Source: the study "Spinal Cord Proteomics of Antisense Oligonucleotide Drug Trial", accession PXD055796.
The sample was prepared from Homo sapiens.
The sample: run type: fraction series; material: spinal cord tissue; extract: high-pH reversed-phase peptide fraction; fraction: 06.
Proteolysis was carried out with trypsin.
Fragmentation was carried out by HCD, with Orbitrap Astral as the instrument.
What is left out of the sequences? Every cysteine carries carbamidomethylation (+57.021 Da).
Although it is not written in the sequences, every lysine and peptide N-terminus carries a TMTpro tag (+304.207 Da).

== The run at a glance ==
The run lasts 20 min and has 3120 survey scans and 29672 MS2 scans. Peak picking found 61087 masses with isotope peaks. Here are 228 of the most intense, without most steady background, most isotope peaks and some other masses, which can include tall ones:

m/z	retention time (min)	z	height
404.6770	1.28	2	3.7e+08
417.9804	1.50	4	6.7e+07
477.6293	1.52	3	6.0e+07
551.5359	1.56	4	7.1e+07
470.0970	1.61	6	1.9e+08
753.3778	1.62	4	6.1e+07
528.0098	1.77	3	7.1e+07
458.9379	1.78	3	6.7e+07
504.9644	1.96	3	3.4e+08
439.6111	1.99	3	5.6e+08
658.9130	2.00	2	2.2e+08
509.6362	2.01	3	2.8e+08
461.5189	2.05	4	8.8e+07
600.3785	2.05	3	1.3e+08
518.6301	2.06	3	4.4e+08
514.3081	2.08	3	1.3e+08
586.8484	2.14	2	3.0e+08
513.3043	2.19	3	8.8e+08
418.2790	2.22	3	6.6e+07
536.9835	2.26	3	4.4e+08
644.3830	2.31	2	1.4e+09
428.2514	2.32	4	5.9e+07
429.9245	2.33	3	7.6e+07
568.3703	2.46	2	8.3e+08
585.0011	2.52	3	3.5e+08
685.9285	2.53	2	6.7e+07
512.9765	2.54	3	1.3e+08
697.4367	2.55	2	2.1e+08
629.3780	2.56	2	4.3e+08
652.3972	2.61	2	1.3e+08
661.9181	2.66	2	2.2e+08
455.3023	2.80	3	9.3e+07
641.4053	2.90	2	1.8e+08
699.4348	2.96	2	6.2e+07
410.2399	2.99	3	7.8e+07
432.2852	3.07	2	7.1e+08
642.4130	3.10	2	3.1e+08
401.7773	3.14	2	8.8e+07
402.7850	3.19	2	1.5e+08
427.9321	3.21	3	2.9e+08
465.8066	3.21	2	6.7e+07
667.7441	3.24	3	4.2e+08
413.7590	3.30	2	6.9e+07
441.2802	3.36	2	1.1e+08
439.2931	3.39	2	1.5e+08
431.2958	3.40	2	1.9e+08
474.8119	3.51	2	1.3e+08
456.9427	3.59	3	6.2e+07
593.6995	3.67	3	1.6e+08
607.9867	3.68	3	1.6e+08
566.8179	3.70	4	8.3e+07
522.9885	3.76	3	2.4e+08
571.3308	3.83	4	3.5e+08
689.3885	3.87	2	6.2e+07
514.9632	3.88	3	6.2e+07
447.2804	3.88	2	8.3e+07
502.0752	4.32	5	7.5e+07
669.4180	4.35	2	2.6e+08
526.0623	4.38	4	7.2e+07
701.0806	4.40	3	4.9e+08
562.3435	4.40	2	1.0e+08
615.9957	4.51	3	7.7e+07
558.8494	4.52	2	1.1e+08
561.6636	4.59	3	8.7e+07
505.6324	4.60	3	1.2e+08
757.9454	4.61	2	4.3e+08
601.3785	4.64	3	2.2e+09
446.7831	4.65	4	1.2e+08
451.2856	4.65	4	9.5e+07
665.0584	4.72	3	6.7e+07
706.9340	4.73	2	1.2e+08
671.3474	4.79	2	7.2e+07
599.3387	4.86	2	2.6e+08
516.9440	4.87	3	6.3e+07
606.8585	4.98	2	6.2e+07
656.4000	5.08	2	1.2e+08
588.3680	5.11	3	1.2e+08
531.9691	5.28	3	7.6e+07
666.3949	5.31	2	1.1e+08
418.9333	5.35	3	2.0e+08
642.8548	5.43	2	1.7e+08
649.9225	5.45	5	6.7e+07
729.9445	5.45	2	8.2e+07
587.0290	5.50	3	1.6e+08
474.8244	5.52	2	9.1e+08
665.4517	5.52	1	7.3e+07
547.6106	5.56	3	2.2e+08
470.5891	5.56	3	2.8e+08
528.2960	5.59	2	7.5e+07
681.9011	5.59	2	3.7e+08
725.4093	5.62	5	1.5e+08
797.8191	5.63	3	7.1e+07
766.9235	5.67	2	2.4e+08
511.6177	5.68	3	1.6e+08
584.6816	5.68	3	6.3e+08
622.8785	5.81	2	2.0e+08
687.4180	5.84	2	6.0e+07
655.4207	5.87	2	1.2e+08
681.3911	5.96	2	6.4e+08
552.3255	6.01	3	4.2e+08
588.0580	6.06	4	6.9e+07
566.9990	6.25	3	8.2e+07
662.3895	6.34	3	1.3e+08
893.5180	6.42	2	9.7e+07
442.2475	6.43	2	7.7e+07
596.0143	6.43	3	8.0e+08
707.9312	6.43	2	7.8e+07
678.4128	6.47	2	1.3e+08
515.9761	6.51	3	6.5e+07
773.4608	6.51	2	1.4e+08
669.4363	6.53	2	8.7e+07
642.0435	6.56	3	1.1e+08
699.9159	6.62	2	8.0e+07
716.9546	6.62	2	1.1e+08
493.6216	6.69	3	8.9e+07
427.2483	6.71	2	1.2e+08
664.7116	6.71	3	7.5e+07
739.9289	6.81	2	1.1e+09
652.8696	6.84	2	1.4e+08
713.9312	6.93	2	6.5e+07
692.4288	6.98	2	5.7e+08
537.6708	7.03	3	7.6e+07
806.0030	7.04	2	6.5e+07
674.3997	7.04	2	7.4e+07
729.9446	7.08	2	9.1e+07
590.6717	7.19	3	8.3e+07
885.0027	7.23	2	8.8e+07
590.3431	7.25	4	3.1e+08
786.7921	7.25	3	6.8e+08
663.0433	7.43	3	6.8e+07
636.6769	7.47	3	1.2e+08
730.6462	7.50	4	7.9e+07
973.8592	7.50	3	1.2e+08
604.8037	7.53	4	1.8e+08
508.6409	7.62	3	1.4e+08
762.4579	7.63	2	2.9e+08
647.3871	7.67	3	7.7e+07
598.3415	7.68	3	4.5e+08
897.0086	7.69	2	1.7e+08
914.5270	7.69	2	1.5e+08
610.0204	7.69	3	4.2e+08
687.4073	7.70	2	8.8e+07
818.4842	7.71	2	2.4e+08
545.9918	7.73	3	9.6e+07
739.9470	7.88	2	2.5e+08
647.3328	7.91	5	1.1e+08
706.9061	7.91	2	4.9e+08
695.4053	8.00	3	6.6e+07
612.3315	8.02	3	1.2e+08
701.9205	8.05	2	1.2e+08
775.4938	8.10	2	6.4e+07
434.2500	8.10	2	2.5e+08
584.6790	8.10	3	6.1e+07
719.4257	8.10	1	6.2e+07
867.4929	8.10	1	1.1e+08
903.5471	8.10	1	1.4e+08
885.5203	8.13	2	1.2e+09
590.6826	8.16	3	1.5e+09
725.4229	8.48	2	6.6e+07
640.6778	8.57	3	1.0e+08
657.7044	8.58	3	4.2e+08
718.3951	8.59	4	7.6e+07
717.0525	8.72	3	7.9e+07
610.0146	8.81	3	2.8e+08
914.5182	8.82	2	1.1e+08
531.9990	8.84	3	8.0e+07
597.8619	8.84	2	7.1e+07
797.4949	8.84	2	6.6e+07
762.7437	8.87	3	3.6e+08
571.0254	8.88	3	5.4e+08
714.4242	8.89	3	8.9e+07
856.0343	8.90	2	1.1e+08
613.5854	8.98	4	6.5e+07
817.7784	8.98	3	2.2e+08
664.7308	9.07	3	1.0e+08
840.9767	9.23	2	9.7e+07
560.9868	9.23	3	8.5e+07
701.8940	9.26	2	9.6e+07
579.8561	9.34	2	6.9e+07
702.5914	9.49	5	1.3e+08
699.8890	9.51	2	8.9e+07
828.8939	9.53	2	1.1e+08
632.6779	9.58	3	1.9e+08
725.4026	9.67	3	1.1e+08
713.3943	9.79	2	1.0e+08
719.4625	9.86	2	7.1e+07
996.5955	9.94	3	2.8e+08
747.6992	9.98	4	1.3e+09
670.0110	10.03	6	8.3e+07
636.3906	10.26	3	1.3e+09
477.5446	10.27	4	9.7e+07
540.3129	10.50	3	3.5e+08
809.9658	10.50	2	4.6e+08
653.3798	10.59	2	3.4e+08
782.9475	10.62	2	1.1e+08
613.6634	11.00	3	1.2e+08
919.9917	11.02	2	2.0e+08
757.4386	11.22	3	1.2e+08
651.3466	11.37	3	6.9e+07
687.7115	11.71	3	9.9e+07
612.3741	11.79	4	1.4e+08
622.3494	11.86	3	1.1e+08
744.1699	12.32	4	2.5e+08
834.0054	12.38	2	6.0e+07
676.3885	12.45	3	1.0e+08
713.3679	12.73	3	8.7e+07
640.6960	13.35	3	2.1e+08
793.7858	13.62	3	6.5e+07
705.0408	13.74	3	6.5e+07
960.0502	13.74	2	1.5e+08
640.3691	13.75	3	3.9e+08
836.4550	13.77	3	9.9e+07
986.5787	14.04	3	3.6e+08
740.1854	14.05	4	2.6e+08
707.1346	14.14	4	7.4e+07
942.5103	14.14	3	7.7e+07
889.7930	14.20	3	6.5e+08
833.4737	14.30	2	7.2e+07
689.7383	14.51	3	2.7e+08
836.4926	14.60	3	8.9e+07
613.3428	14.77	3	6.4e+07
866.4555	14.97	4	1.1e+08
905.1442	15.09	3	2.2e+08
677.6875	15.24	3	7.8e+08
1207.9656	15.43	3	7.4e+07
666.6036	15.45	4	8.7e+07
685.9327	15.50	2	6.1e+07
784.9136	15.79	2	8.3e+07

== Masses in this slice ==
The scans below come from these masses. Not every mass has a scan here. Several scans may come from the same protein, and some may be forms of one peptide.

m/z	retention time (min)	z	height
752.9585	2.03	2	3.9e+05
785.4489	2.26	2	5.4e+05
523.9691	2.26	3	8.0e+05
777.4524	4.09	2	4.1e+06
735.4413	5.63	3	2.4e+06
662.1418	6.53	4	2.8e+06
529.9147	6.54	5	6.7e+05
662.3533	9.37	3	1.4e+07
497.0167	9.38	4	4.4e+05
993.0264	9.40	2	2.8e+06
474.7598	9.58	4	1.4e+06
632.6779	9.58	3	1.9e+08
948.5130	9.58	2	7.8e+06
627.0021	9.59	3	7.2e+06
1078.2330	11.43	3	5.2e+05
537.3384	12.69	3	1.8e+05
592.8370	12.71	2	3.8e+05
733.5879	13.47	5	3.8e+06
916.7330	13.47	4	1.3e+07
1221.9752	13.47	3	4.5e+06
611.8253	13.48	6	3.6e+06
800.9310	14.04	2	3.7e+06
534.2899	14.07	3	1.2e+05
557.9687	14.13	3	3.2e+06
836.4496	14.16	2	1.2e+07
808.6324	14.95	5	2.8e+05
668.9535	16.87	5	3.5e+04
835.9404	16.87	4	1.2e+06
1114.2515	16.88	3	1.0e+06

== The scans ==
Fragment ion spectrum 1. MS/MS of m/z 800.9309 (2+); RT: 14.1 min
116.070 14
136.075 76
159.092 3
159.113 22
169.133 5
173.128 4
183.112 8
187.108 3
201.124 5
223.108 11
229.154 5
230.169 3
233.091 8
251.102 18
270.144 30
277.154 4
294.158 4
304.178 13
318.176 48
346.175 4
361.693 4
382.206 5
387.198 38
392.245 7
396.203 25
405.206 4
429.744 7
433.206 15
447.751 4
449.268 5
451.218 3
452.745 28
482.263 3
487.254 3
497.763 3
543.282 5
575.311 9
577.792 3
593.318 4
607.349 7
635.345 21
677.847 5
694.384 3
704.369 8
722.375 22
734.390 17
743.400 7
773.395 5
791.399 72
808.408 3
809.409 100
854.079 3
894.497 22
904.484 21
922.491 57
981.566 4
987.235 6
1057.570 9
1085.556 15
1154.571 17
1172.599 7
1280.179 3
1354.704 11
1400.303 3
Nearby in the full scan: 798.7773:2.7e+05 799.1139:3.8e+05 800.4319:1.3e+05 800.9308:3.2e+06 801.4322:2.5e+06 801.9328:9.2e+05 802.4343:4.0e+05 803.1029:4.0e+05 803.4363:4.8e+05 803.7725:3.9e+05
Proposed peptide: SGWSSIYSVTIP 99%
Protein: Isoform 4 of Septin-8 (SEPTIN8, Q92599-4)
Labelled peaks:
b5: 809.409
imm Y: 136.075
b5-H2O: 791.399
b6: 922.491
b4: 722.375
SV-CO internal: 159.113
a6: 894.497
b6-H2O: 904.484
b3: 635.345
YS internal: 251.102
b8-H2O: 1154.571
b7: 1085.556
y1: 116.070
YS-CO internal: 223.108
SI-H2O internal: 183.112
b4-H2O: 704.369
YS-H2O internal: 233.091
b1: 392.245
a3: 607.349
y2: 229.154
SI internal: 201.124
b2: 449.268
SI-CO internal: 173.128
IY internal: 277.154
SV internal: 187.108
a4: 694.384
imm W: 159.092
SSIY internal: 451.218

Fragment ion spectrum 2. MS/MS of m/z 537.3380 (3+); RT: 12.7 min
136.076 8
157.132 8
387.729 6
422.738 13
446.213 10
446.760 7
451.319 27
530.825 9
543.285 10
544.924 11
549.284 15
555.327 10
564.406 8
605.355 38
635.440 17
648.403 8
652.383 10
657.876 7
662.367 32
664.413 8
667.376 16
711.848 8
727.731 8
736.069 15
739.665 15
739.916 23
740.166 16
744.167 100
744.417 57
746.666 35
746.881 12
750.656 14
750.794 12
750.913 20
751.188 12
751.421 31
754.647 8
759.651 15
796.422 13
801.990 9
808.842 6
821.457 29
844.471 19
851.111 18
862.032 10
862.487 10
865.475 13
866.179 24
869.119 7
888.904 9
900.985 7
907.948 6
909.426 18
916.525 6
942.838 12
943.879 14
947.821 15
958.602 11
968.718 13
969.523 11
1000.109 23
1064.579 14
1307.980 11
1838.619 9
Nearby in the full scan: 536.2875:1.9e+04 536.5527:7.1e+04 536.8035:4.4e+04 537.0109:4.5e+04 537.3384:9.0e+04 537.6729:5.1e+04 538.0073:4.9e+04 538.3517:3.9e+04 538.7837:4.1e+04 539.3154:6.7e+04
Proposed peptide: EDLLSLAIK 90%
Protein: Lysosomal-trafficking regulator (LYST, Q99698)
Labelled peaks:
b3: 662.367
y1: 451.319
b5-H2O: 844.471
y3: 635.440
b2: 549.284
b5: 862.487
y2: 564.406

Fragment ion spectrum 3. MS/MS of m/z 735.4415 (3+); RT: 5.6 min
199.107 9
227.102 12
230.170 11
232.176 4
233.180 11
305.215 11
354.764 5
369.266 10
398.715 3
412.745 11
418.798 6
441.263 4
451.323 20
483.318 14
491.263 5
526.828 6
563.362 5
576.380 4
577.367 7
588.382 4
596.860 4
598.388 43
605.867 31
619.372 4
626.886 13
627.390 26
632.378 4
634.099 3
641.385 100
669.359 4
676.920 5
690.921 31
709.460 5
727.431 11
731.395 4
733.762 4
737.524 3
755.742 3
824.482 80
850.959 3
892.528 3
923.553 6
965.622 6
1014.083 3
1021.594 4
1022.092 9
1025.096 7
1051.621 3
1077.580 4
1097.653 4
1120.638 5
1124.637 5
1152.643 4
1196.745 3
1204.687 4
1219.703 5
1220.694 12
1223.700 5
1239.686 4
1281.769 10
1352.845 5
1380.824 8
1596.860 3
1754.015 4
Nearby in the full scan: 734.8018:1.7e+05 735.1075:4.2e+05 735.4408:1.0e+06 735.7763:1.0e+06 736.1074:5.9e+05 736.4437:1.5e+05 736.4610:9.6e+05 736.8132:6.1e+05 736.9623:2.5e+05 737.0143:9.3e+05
Proposed peptide: KVESTGAVPEFK 99%
Protein: Hydroxysteroid dehydrogenase-like protein 2 (HSDL2, Q6YN16)
Labelled peaks:
b7^2: 641.385
y4: 824.482
y2: 598.388
b8^2: 690.921
b6^2: 605.867
y1: 451.323
b3^2: 483.318
PE internal: 227.102
y3: 727.431
cleaved tag: 305.215
y4^2: 412.745
b1^2: 369.266
b7: 1281.769
PE-CO internal: 199.107
b8: 1380.824
b5^2: 577.367
b2^2: 418.798
y5: 923.553
b3: 965.622
b4^2: 526.828
a8: 1352.845
y8: 1152.643
b7-H2O^2: 632.378
y9: 1239.686
b11: 1754.015
b6-H2O^2: 596.860
y7: 1051.621
b1: 737.524

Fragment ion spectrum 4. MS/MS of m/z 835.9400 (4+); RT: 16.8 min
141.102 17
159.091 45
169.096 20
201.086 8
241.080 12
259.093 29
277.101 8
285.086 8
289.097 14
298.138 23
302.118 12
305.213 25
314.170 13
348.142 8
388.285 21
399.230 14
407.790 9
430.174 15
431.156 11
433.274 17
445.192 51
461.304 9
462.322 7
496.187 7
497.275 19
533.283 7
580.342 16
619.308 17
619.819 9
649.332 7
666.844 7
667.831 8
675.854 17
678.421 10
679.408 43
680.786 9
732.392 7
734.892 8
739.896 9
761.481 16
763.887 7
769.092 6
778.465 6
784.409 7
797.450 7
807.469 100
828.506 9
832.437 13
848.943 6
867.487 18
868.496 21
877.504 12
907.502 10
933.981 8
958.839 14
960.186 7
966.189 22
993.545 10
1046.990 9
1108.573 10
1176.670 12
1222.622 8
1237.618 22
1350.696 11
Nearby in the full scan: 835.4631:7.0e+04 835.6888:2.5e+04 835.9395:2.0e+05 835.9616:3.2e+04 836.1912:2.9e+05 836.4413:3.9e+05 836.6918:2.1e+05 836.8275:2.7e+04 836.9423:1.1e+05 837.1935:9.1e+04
Proposed peptide: QFVQWDELLCQLEAATQVKPAEE 99%
Protein: Dynactin subunit 3 (DCTN3, O75935)
Labelled peaks:
b4: 807.469
y4: 445.192
imm W: 159.091
b3: 679.408
y2-H2O: 259.093
cleaved tag: 305.213
PAE internal: 298.138
b7: 1237.618
b1: 433.274
TQVK internal: 761.481
b2: 580.342
QWD internal: 430.174
LEA internal: 314.170
y5: 877.504
b8: 1350.696
WDE internal: 431.156
b6: 1108.573
b5: 993.545
y3: 348.142
y2: 277.101

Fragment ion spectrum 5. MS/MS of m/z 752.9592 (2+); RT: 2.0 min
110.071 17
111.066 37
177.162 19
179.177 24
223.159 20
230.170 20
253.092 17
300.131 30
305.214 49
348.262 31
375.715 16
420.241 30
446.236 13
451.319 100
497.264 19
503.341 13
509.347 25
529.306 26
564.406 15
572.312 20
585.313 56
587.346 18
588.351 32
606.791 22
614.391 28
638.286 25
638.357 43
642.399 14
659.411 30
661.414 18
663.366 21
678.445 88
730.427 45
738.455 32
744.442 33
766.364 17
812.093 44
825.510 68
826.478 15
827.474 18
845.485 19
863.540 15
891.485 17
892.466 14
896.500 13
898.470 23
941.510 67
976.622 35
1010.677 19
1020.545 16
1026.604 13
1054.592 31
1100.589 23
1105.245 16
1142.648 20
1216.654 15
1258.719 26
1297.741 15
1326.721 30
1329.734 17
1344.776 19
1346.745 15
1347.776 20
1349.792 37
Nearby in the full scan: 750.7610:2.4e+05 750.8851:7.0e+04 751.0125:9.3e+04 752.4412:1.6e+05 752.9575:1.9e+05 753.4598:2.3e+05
Proposed peptide: SHLNANIK 95%
Protein: NADH dehydrogenase [ubiquinone] 1 alpha subcomplex subunit 9, mitochondrial (NDUFA9, Q16795)
Labelled peaks:
y1: 451.319
y3: 678.445
b6: 941.510
cleaved tag: 305.214
y6: 976.622
precursor-NH3^2: 744.442
b7: 1054.592
NAN internal: 300.131
a3: 614.391
b2: 529.306
y3-NH3: 661.414
b5: 827.474
imm H: 110.071
y2: 564.406
y5: 863.540
b3: 642.399
a7: 1026.604

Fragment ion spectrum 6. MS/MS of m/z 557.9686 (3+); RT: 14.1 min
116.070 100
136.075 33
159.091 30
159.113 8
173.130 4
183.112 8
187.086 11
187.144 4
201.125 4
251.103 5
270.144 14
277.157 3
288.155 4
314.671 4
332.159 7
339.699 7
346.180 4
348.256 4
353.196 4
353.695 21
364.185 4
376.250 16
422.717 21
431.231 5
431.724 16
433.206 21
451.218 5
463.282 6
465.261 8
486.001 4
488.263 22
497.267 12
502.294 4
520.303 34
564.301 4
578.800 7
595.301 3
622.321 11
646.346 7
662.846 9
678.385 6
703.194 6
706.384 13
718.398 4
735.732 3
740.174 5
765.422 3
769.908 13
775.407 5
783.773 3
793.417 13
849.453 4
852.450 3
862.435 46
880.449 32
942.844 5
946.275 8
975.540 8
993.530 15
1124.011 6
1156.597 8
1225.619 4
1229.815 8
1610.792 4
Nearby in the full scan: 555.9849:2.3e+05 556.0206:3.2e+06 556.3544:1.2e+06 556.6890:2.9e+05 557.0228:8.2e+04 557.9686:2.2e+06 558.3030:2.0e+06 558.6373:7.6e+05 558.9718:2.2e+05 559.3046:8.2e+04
Relative to scan 1, the neutral mass is about 71.04 Da heavier. The peaks in common include that scan's y1. Shifted by that mass: scan 1's b1 to 463.282 (b2 here), b2 to 520.303 (b3 here), b3 to 706.384 (b4 here), b4 to 793.417 (b5 here), b5 to 880.449 (b6 here).
Proposed peptide: ASGWSSIYSVTIP 99%
Protein: Isoform 4 of Septin-8 (SEPTIN8, Q92599-4)
Labelled peaks:
y1: 116.070
b6-H2O: 862.435
b3: 520.303
imm Y: 136.075
b6: 880.449
imm W: 159.091
b1: 376.250
b7: 993.530
SSI-H2O internal: 270.144
b4: 706.384
b5: 793.417
SI-H2O internal: 183.112
b8: 1156.597
b2: 463.282
a4: 678.385
SSIY internal: 451.218
YS internal: 251.103
b5-H2O: 775.407
SSI internal: 288.155
b3-H2O: 502.294
SIY internal: 364.185
a1: 348.256
b9-H2O: 1225.619
SI internal: 201.125
SI-CO internal: 173.130
a6: 852.450
a5: 765.422

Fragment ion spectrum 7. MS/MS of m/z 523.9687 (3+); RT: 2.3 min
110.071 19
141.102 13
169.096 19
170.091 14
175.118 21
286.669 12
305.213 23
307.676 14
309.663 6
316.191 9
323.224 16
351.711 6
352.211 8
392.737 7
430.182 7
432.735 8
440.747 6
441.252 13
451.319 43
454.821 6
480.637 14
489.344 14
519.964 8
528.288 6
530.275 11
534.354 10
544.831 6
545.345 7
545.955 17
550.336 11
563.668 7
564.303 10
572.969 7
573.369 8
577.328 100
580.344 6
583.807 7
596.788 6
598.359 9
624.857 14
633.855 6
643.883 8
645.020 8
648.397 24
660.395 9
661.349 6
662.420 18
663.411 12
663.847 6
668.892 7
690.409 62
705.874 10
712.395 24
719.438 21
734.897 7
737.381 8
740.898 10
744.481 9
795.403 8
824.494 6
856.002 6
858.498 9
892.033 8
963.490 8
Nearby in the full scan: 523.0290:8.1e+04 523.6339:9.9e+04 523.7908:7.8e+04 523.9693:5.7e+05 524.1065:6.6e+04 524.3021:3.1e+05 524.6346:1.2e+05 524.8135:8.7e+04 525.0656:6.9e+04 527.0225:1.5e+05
Proposed peptide: TGNLPANM[+15.9949]K 98%
Protein: Receptor-type tyrosine-protein phosphatase alpha (PTPRA, P18433) (or a close relative)
Labelled peaks:
b3: 577.328
b4: 690.409
y1: 451.319
y3-CH4SO: 648.397
y3: 712.395
cleaved tag: 305.213
y4-CH4SO: 719.438
y2-CH4SO: 534.354
y2: 598.359
b6: 858.498
y2-H2O: 580.344
y5^2: 440.747

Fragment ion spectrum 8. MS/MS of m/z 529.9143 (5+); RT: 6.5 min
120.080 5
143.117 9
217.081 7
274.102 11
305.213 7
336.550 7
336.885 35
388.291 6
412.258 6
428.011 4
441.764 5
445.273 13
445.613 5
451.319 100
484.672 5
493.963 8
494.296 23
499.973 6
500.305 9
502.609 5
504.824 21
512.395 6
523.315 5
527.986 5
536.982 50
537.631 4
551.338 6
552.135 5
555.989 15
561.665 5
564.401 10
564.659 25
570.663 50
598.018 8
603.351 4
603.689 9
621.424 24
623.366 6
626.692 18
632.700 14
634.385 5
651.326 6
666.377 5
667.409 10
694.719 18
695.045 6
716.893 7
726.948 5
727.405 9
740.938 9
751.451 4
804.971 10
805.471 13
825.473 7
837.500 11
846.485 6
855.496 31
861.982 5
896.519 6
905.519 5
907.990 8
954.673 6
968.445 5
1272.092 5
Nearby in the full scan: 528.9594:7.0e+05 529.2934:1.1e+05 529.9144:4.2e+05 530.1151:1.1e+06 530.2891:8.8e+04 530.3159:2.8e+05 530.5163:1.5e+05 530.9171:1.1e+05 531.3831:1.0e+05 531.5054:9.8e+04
Proposed peptide: RKDPEVFQTVSEGLK 99%
Protein: EH domain-containing protein 3 (EHD3, Q9NZN3)
Labelled peaks:
y1: 451.319
b8^3: 536.982
b9^3: 570.663
b3^3: 336.885
b9^2: 855.496
y3: 621.424
b7^3: 494.296
b3^2: 504.824
b13^3: 694.719
b11^3: 632.700
b6^3: 445.273
b8^2 iso1: 805.471
y5: 837.500
SEG internal: 274.102
y2: 564.401
b8^2: 804.971
b6^2: 667.409
b10^3: 603.689
b7^2: 740.938
cleaved tag: 305.213
SE internal: 217.081
b9-H2O^2: 846.485
b10-NH3^2: 896.519
imm F: 120.080

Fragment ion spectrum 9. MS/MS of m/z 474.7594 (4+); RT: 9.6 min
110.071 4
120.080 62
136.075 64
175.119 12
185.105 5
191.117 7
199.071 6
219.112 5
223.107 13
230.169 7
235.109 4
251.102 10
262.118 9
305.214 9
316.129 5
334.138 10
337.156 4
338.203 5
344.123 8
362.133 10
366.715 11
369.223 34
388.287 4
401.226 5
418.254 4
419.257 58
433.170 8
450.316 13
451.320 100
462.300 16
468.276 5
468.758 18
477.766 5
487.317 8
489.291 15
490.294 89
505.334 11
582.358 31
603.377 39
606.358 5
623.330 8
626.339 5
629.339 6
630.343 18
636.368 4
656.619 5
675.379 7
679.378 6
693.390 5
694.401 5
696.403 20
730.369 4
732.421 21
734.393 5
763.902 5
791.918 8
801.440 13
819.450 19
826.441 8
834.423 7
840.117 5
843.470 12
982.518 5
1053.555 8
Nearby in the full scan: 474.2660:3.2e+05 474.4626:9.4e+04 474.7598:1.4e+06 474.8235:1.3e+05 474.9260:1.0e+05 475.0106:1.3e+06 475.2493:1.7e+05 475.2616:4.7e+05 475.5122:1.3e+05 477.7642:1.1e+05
Proposed peptide: NALESYAFNMK 99%
Protein: Heat shock 70 kDa protein 1A (HSPA1A, P0DMV8) (or a close relative)
Labelled peaks:
y1: 451.320
b2: 490.294
imm Y: 136.075
imm F: 120.080
b1: 419.257
b3: 603.377
y2: 582.358
b4: 732.421
y3: 696.403
b5: 819.450
a2: 462.300
b5-H2O: 801.440
SY-CO internal: 223.107
y4: 843.470
SY internal: 251.102
cleaved tag: 305.214
FN internal: 262.118
y4-NH3: 826.441
b7: 1053.555
AF-CO internal: 191.117
y3-NH3: 679.378
AF internal: 219.112
b6: 982.518
YA internal: 235.109

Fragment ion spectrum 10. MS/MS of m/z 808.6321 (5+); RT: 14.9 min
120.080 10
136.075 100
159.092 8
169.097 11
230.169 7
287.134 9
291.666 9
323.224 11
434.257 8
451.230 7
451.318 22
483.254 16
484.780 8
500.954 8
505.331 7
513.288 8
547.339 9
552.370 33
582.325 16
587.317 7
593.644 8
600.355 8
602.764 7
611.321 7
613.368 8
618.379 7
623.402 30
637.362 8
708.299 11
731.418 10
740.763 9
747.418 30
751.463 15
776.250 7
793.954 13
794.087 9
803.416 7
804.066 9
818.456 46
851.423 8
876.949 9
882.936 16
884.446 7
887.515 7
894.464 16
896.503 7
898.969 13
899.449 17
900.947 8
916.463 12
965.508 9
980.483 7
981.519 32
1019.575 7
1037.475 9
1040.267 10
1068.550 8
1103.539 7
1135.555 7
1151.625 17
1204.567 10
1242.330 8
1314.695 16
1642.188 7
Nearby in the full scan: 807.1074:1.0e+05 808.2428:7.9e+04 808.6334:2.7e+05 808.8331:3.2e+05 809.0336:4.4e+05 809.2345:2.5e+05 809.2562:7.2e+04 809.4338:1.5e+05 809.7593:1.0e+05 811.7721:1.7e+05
Proposed peptide: EIAEAYLGYPVTNAVITVPAYFN[+0.9840]DSQRQATK 45%; or EIAEAYLGYPVTNAVITVPAYFNDSQ[+0.9840]RQATK 30%; or EIAEAYLGYPVTNAVITVPAYFNDSQRQ[+0.9840]ATK 10%
Protein: Heat shock 70 kDa protein 1A (HSPA1A, P0DMV8)
Labelled peaks (best match):
imm Y: 136.075
b5: 818.456
y2: 552.370
b6: 981.519
b4: 747.418
y3: 623.402
y1: 451.318
b8: 1151.625
PVTNA internal: 483.254
b9: 1314.695
PVTNAV internal: 582.325
y4: 751.463
PA internal: 169.097
imm F: 120.080
b2: 547.339
TNA internal: 287.134
y14^2: 965.508
b1: 434.257
b3: 618.379

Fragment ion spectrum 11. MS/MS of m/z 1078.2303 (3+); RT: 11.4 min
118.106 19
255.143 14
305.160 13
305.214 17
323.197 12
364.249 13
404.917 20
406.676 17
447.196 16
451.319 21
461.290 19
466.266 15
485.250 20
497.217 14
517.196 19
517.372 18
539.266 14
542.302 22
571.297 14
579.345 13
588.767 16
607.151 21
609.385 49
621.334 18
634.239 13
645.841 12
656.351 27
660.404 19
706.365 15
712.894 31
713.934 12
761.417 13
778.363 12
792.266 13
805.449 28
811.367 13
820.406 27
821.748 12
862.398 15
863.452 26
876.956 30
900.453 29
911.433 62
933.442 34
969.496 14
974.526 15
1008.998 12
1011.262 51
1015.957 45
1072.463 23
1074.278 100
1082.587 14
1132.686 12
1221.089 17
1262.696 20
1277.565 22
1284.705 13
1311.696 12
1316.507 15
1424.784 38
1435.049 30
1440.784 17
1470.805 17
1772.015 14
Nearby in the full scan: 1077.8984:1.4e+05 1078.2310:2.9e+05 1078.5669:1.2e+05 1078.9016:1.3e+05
Proposed peptide: LFREEFNALPACPIQATCEAASK with an M+1 precursor 80%
Protein: Receptor-type tyrosine-protein phosphatase alpha (PTPRA, P18433), if the peptide is right
Labelled peaks:
y3: 609.385
b9: 1424.784
b9^2: 712.894
b12^2: 876.956
b8^2: 656.351
y12^2: 820.406
y1: 451.319
y6^2: 485.250
cleaved tag: 305.214
y8^2: 571.297
y6: 969.496
PACPI internal: 539.266
b10^2: 761.417
b8: 1311.696

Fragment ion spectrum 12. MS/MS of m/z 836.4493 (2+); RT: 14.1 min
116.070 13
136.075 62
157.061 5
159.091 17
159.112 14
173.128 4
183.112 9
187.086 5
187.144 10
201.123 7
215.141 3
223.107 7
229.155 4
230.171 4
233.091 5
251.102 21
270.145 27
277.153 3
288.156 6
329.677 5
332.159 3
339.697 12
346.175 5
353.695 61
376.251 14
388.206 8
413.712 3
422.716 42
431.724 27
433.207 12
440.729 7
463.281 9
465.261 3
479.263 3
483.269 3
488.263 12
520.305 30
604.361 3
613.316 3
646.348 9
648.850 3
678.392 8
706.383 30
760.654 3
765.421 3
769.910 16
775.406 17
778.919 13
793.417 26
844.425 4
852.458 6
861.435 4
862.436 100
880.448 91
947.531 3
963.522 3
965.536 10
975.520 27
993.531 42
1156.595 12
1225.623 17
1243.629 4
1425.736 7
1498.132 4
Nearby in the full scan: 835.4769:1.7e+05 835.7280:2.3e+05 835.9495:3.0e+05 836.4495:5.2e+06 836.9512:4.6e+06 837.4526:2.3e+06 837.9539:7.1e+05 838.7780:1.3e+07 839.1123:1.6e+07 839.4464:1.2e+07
Same neutral mass as scan 6, in a different charge state and at about the same time. The peaks in common include that scan's b2, b3, b4, b5, b6, b7, b8 and y1.
Proposed peptide: ASGWSSIYSVTIP 99%
Protein: Isoform 4 of Septin-8 (SEPTIN8, Q92599-4)
Labelled peaks:
b6-H2O: 862.436
b6: 880.448
imm Y: 136.075
b7: 993.531
b4: 706.383
b3: 520.305
SSI-H2O internal: 270.145
b7-H2O: 975.520
b5: 793.417
YS internal: 251.102
imm W: 159.091
b9-H2O: 1225.623
b5-H2O: 775.406
b1: 376.251
y1: 116.070
b8: 1156.595
TI-CO internal: 187.144
a7: 965.536
SI-H2O internal: 183.112
b2: 463.281
a4: 678.392
SI internal: 201.123
YS-CO internal: 223.107
b11-H2O: 1425.736
SSI internal: 288.156
a6: 852.458
YS-H2O internal: 233.091
SI-CO internal: 173.128
y2: 229.155
b9: 1243.629
IY internal: 277.153
a5: 765.421
TI internal: 215.141

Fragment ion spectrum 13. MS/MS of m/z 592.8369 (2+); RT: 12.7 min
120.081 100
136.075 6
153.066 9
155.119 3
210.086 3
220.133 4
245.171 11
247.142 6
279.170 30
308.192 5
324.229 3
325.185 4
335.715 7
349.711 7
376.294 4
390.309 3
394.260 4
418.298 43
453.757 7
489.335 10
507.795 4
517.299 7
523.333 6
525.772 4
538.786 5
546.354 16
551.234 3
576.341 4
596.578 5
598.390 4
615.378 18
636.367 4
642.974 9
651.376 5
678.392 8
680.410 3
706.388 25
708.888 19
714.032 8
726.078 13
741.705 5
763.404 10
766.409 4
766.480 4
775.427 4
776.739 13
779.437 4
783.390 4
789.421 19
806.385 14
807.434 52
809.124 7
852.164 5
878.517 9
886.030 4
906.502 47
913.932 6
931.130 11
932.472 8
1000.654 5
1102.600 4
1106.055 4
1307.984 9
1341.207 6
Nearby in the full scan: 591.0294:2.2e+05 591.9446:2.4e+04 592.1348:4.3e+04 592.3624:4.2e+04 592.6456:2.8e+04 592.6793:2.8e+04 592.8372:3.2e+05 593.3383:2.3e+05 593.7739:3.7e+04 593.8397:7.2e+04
Proposed peptide: LAGCTVFI 98%
Protein: Hydroxysteroid dehydrogenase-like protein 2 (HSDL2, Q6YN16)
Labelled peaks:
imm F: 120.081
b5: 807.434
b6: 906.502
b1: 418.298
y2: 279.170
b4: 706.388
b5-H2O: 789.421
b3: 546.354
b2: 489.335
a4: 678.392
VF internal: 247.142
a5: 779.437

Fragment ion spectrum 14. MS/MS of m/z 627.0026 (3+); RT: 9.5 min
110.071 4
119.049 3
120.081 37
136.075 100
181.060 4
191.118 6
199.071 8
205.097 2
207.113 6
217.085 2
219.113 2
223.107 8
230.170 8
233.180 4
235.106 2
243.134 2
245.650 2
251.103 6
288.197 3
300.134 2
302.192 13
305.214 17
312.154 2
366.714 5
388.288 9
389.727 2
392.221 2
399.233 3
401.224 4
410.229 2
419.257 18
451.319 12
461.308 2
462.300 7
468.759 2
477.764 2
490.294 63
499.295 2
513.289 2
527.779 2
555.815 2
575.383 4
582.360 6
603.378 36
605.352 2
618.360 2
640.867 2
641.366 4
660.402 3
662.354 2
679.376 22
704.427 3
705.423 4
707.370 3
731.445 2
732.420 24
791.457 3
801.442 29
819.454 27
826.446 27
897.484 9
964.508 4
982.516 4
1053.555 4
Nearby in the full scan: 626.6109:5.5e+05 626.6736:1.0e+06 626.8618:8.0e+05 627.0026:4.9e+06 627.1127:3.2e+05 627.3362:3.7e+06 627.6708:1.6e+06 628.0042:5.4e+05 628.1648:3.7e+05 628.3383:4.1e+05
Against scan 9, the neutral mass is about 17.02 Da lighter. The peaks in common include that scan's b2, b3, b4, b5, b6, b7, y1 and y2. Moved by the same mass: scan 9's y3 to 679.376, y4 to 826.446.
Proposed peptide: NALESYAFN[-17.0265]MK 75%
Protein: Heat shock 70 kDa protein 1A (HSPA1A, P0DMV8) (or a close relative), if the peptide is right
Labelled peaks:
imm Y: 136.075
b2: 490.294
imm F: 120.081
b3: 603.378
b5-H2O: 801.442
y4: 826.446
b5: 819.454
b4: 732.420
y3: 679.376
b1: 419.257
cleaved tag: 305.214
y1: 451.319
y5: 897.484
SY-CO internal: 223.107
a2: 462.300
y2: 582.360
SY internal: 251.103
YA-CO internal: 207.113
AF-CO internal: 191.118
a3: 575.383
b6-H2O: 964.508
b7: 1053.555
b6: 982.516
a4: 704.427
a5: 791.457
y3-NH3: 662.354
YA internal: 235.106
AF internal: 219.113
LE internal: 243.134

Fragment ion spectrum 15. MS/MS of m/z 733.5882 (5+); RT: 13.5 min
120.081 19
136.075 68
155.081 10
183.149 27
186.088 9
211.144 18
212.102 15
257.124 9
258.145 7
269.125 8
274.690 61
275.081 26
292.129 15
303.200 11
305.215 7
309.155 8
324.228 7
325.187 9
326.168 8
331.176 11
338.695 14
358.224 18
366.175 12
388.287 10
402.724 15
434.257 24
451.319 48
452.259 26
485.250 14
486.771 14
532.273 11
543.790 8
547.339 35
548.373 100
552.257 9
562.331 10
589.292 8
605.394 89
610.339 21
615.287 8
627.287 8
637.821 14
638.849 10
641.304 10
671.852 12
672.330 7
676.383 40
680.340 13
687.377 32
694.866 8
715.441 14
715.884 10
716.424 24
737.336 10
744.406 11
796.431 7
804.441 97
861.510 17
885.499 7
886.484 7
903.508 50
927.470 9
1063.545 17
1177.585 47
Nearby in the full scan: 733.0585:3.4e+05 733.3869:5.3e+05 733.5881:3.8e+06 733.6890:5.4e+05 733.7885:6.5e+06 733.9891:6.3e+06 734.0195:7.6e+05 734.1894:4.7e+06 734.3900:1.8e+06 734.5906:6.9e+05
Proposed peptide: ELEQVCNPIISGLYQGAGGPGPGGFGAQGPK 99%
Protein: Heat shock 70 kDa protein 1A (HSPA1A, P0DMV8)
Labelled peaks:
y2: 548.373
b4: 804.441
y3: 605.394
imm Y: 136.075
y2^2: 274.690
b5: 903.508
y1: 451.319
b7: 1177.585
b3: 676.383
b2: 547.339
y12^2: 687.377
PI-CO internal: 183.149
CN internal: 275.081
y4-NH3: 716.424
b1: 434.257
y10^2: 610.339
imm F: 120.081
PI internal: 211.144
y6: 861.510
b6: 1063.545
NP internal: 212.102
YQ internal: 292.129
y4-H2O: 715.441
PGPGG internal: 366.175
y3^2: 303.200
y14^2: 744.406
y13^2: 715.884
y11^2: 638.849
GP internal: 155.081
QGA internal: 257.124
QG internal: 186.088
NPI internal: 325.187
GGPG internal: 269.125
GPGP internal: 309.155
b5-H2O: 885.499
cleaved tag: 305.215
ISG internal: 258.145
b5-NH3: 886.484
PII internal: 324.228

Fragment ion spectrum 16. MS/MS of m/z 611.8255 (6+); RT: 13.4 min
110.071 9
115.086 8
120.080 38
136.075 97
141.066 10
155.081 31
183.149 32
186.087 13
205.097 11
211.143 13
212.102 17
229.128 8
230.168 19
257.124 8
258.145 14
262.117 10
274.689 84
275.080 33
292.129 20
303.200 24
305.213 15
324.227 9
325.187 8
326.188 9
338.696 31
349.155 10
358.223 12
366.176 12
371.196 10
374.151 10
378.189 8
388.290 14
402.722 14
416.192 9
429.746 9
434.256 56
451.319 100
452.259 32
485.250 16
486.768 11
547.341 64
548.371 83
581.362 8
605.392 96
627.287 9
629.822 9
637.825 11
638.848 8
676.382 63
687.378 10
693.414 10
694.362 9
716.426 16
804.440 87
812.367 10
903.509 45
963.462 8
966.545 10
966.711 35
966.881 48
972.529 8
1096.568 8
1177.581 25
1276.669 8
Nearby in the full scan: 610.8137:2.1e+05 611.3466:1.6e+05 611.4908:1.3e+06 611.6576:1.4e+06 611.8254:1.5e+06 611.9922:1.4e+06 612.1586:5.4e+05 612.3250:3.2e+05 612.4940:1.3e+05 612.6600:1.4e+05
Proposed peptide: ELEQVCNPIISGLYQGAGGPGPGGFGAQGPK with an M+2 precursor 90%
Protein: Heat shock 70 kDa protein 1A (HSPA1A, P0DMV8)
Labelled peaks:
y1: 451.319
imm Y: 136.075
y3: 605.392
b4: 804.440
y2^2: 274.689
y2: 548.371
b2: 547.341
b3: 676.382
b1: 434.256
b5: 903.509
imm F: 120.080
CN internal: 275.080
PI-CO internal: 183.149
GP internal: 155.081
b7: 1177.581
y3^2: 303.200
YQ internal: 292.129
NP internal: 212.102
y4-NH3: 716.426
cleaved tag: 305.213
ISG internal: 258.145
QG internal: 186.087
PI internal: 211.143
PGPGG internal: 366.176
GF internal: 205.097
VCN internal: 374.151
y12^2: 687.378
GGF internal: 262.117
PII internal: 324.227
PGGFG internal: 416.192
QGA internal: 257.124
PIISGL internal: 581.362
y11^2: 638.848
NPI internal: 325.187

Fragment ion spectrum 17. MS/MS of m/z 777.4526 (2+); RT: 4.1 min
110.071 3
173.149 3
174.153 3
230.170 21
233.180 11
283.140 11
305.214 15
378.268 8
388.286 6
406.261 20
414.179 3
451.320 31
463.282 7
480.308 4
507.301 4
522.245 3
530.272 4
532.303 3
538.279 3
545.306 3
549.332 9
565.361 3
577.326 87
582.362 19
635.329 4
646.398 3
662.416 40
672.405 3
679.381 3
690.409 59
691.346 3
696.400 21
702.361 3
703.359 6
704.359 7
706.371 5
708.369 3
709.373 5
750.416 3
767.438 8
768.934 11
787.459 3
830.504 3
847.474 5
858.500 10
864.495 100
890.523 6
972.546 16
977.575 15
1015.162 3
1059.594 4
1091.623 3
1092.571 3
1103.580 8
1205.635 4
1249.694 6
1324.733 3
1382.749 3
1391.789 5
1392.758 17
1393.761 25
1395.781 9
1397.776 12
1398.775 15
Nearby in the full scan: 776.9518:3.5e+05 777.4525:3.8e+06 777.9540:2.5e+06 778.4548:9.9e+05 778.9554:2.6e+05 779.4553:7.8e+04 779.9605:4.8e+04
Relative to scan 7, the neutral mass is about 15.99 Da lighter. Shared peaks include scan 7's b3, b4, b6 and y1. Shifted by that mass: scan 7's y2 to 582.362, y3 to 696.400.
Proposed peptide: TGNLPANMK 99%
Protein: Receptor-type tyrosine-protein phosphatase alpha (PTPRA, P18433) (or a close relative)
Labelled peaks:
y5: 864.495
b3: 577.326
b4: 690.409
a4: 662.416
y1: 451.320
y3: 696.400
b1: 406.261
y2: 582.362
b7: 972.546
y6: 977.575
cleaved tag: 305.214
PAN internal: 283.140
precursor-NH3^2: 768.934
b6: 858.500
a3: 549.332
y4: 767.438
b8: 1103.580
a1: 378.268
b2: 463.282
y5-NH3: 847.474
a6: 830.504
y4-NH3: 750.416
b4-H2O: 672.405
b5: 787.459
y3-NH3: 679.381
PANM internal: 414.179
y7: 1091.623

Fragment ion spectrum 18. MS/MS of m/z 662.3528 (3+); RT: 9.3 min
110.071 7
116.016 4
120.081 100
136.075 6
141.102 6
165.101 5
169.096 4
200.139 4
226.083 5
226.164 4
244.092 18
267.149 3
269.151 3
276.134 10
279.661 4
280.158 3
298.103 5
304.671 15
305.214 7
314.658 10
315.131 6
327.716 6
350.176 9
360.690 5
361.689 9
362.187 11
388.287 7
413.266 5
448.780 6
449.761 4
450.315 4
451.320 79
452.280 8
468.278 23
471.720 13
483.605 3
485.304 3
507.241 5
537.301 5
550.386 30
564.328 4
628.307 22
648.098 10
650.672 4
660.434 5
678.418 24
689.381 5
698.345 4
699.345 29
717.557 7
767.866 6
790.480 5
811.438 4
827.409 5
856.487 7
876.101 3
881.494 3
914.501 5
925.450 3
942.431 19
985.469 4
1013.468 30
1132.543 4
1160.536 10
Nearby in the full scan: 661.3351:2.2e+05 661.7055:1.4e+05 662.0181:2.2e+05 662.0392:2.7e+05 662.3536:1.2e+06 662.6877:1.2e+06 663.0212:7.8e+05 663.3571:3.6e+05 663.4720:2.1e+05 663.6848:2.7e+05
Proposed peptide: YCAQDAFFQVK 99%
Protein: Delta(3,5)-Delta(2,4)-dienoyl-CoA isomerase, mitochondrial (ECH1, Q13011)
Labelled peaks:
imm F: 120.081
y1: 451.320
b6: 1013.468
y2: 550.386
b3: 699.345
b1: 468.278
b2: 628.307
b5: 942.431
QD internal: 244.092
FQ internal: 276.134
b7: 1160.536
cleaved tag: 305.214
AQD internal: 315.131
imm Y: 136.075
b4: 827.409
y3-H2O: 660.434
a7: 1132.543
a6: 985.469
y1^2: 226.164

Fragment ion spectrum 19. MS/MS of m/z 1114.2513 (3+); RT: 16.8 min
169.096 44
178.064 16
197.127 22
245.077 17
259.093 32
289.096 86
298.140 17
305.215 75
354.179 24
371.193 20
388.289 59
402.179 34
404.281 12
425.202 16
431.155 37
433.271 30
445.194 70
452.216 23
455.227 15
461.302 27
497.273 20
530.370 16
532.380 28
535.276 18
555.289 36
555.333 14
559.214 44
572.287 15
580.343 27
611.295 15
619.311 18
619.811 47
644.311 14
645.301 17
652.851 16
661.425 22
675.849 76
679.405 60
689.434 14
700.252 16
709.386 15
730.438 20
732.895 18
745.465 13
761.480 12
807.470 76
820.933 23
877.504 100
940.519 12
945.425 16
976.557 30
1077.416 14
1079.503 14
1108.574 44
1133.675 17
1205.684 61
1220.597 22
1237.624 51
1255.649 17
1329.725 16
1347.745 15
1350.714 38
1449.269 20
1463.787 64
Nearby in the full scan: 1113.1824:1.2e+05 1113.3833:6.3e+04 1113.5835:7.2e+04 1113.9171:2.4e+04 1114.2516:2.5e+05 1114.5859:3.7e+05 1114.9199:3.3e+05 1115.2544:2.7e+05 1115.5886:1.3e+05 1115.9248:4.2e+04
The same neutral mass as scan 4, in a different charge state and at about the same time. Shared peaks include scan 4's b2, b3, b4, b6, b7, b8, y4 and y5.
Proposed peptide: QFVQWDELLCQLEAATQVKPAEE 99%
Protein: Dynactin subunit 3 (DCTN3, O75935)
Labelled peaks:
y5: 877.504
b4: 807.470
cleaved tag: 305.215
y4: 445.194
b9: 1463.787
y8: 1205.684
b3: 679.405
b7: 1237.624
b6: 1108.574
QWDE internal: 559.214
b8: 1350.714
WDE internal: 431.155
LCQ internal: 402.179
y2-H2O: 259.093
b1: 433.271
y6: 976.557
b2: 580.343
b7-NH3: 1220.597
QLE internal: 371.193
KPAE internal: 730.438
PAE internal: 298.140
y10-H2O: 1329.725
y10: 1347.745
TQVK internal: 761.480

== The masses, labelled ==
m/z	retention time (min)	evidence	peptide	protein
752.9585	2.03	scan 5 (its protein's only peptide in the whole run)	SHLNANIK	NDUFA9 (rests on one peptide)
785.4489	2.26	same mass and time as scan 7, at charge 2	TGNLPANM[+15.9949]K	PTPRA (or a close relative)
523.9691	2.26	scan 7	TGNLPANM[+15.9949]K	PTPRA (or a close relative)
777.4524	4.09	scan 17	TGNLPANMK	PTPRA (or a close relative)
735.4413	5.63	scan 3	KVESTGAVPEFK	HSDL2
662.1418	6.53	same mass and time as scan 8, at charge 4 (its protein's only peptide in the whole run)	RKDPEVFQTVSEGLK	EHD3 (rests on one peptide)
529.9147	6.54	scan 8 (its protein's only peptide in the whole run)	RKDPEVFQTVSEGLK	EHD3 (rests on one peptide)
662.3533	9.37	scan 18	YCAQDAFFQVK	ECH1
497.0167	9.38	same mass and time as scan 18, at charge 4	YCAQDAFFQVK	ECH1
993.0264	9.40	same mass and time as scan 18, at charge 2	YCAQDAFFQVK	ECH1
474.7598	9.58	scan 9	NALESYAFNMK	HSPA1A (or a close relative)
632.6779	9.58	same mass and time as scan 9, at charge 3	NALESYAFNMK	HSPA1A (or a close relative)
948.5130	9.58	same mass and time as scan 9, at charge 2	NALESYAFNMK	HSPA1A (or a close relative)
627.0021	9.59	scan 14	NALESYAFN[-17.0265]MK (uncertain)	HSPA1A (or a close relative), if the peptide is right
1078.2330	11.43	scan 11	LFREEFNALPACPIQATCEAASK with an M+1 precursor (uncertain)	PTPRA, if the peptide is right
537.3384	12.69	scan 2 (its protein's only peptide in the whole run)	EDLLSLAIK	LYST (rests on one peptide)
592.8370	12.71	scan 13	LAGCTVFI	HSDL2
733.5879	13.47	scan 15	ELEQVCNPIISGLYQGAGGPGPGGFGAQGPK	HSPA1A
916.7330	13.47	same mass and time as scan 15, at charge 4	ELEQVCNPIISGLYQGAGGPGPGGFGAQGPK	HSPA1A
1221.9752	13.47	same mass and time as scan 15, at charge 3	ELEQVCNPIISGLYQGAGGPGPGGFGAQGPK	HSPA1A
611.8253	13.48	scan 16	ELEQVCNPIISGLYQGAGGPGPGGFGAQGPK with an M+2 precursor	HSPA1A
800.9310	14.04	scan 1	SGWSSIYSVTIP	SEPTIN8
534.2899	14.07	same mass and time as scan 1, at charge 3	SGWSSIYSVTIP	SEPTIN8
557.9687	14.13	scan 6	ASGWSSIYSVTIP	SEPTIN8
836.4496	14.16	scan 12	ASGWSSIYSVTIP	SEPTIN8
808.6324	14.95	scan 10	EIAEAYLGYPVTNAVITVPAYFN[+0.9840]DSQRQATK (uncertain)	HSPA1A
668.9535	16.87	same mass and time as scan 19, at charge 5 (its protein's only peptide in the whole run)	QFVQWDELLCQLEAATQVKPAEE	DCTN3 (rests on one peptide)
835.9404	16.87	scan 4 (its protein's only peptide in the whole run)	QFVQWDELLCQLEAATQVKPAEE	DCTN3 (rests on one peptide)
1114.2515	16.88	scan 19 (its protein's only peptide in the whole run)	QFVQWDELLCQLEAATQVKPAEE	DCTN3 (rests on one peptide)

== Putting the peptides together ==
- Scans 1, 6 and 12: 2 peptides of Isoform 4 of Septin-8 (SEPTIN8, Q92599-4). These scans cover residues 430-442 of its 442 residues.
- Scans 3 and 13: 2 peptides of Hydroxysteroid dehydrogenase-like protein 2 (HSDL2, Q6YN16). These scans cover residues 8-15 and 284-295 of its 418 residues.
- Scans 9, 10, 15 and 16: 3 peptides of Heat shock 70 kDa protein 1A (HSPA1A, P0DMV8). These scans cover residues 129-159, 540-550 and 598-628 of its 641 residues. 1 of the peptides could also come from a close relative. Scan 14 may belong here too.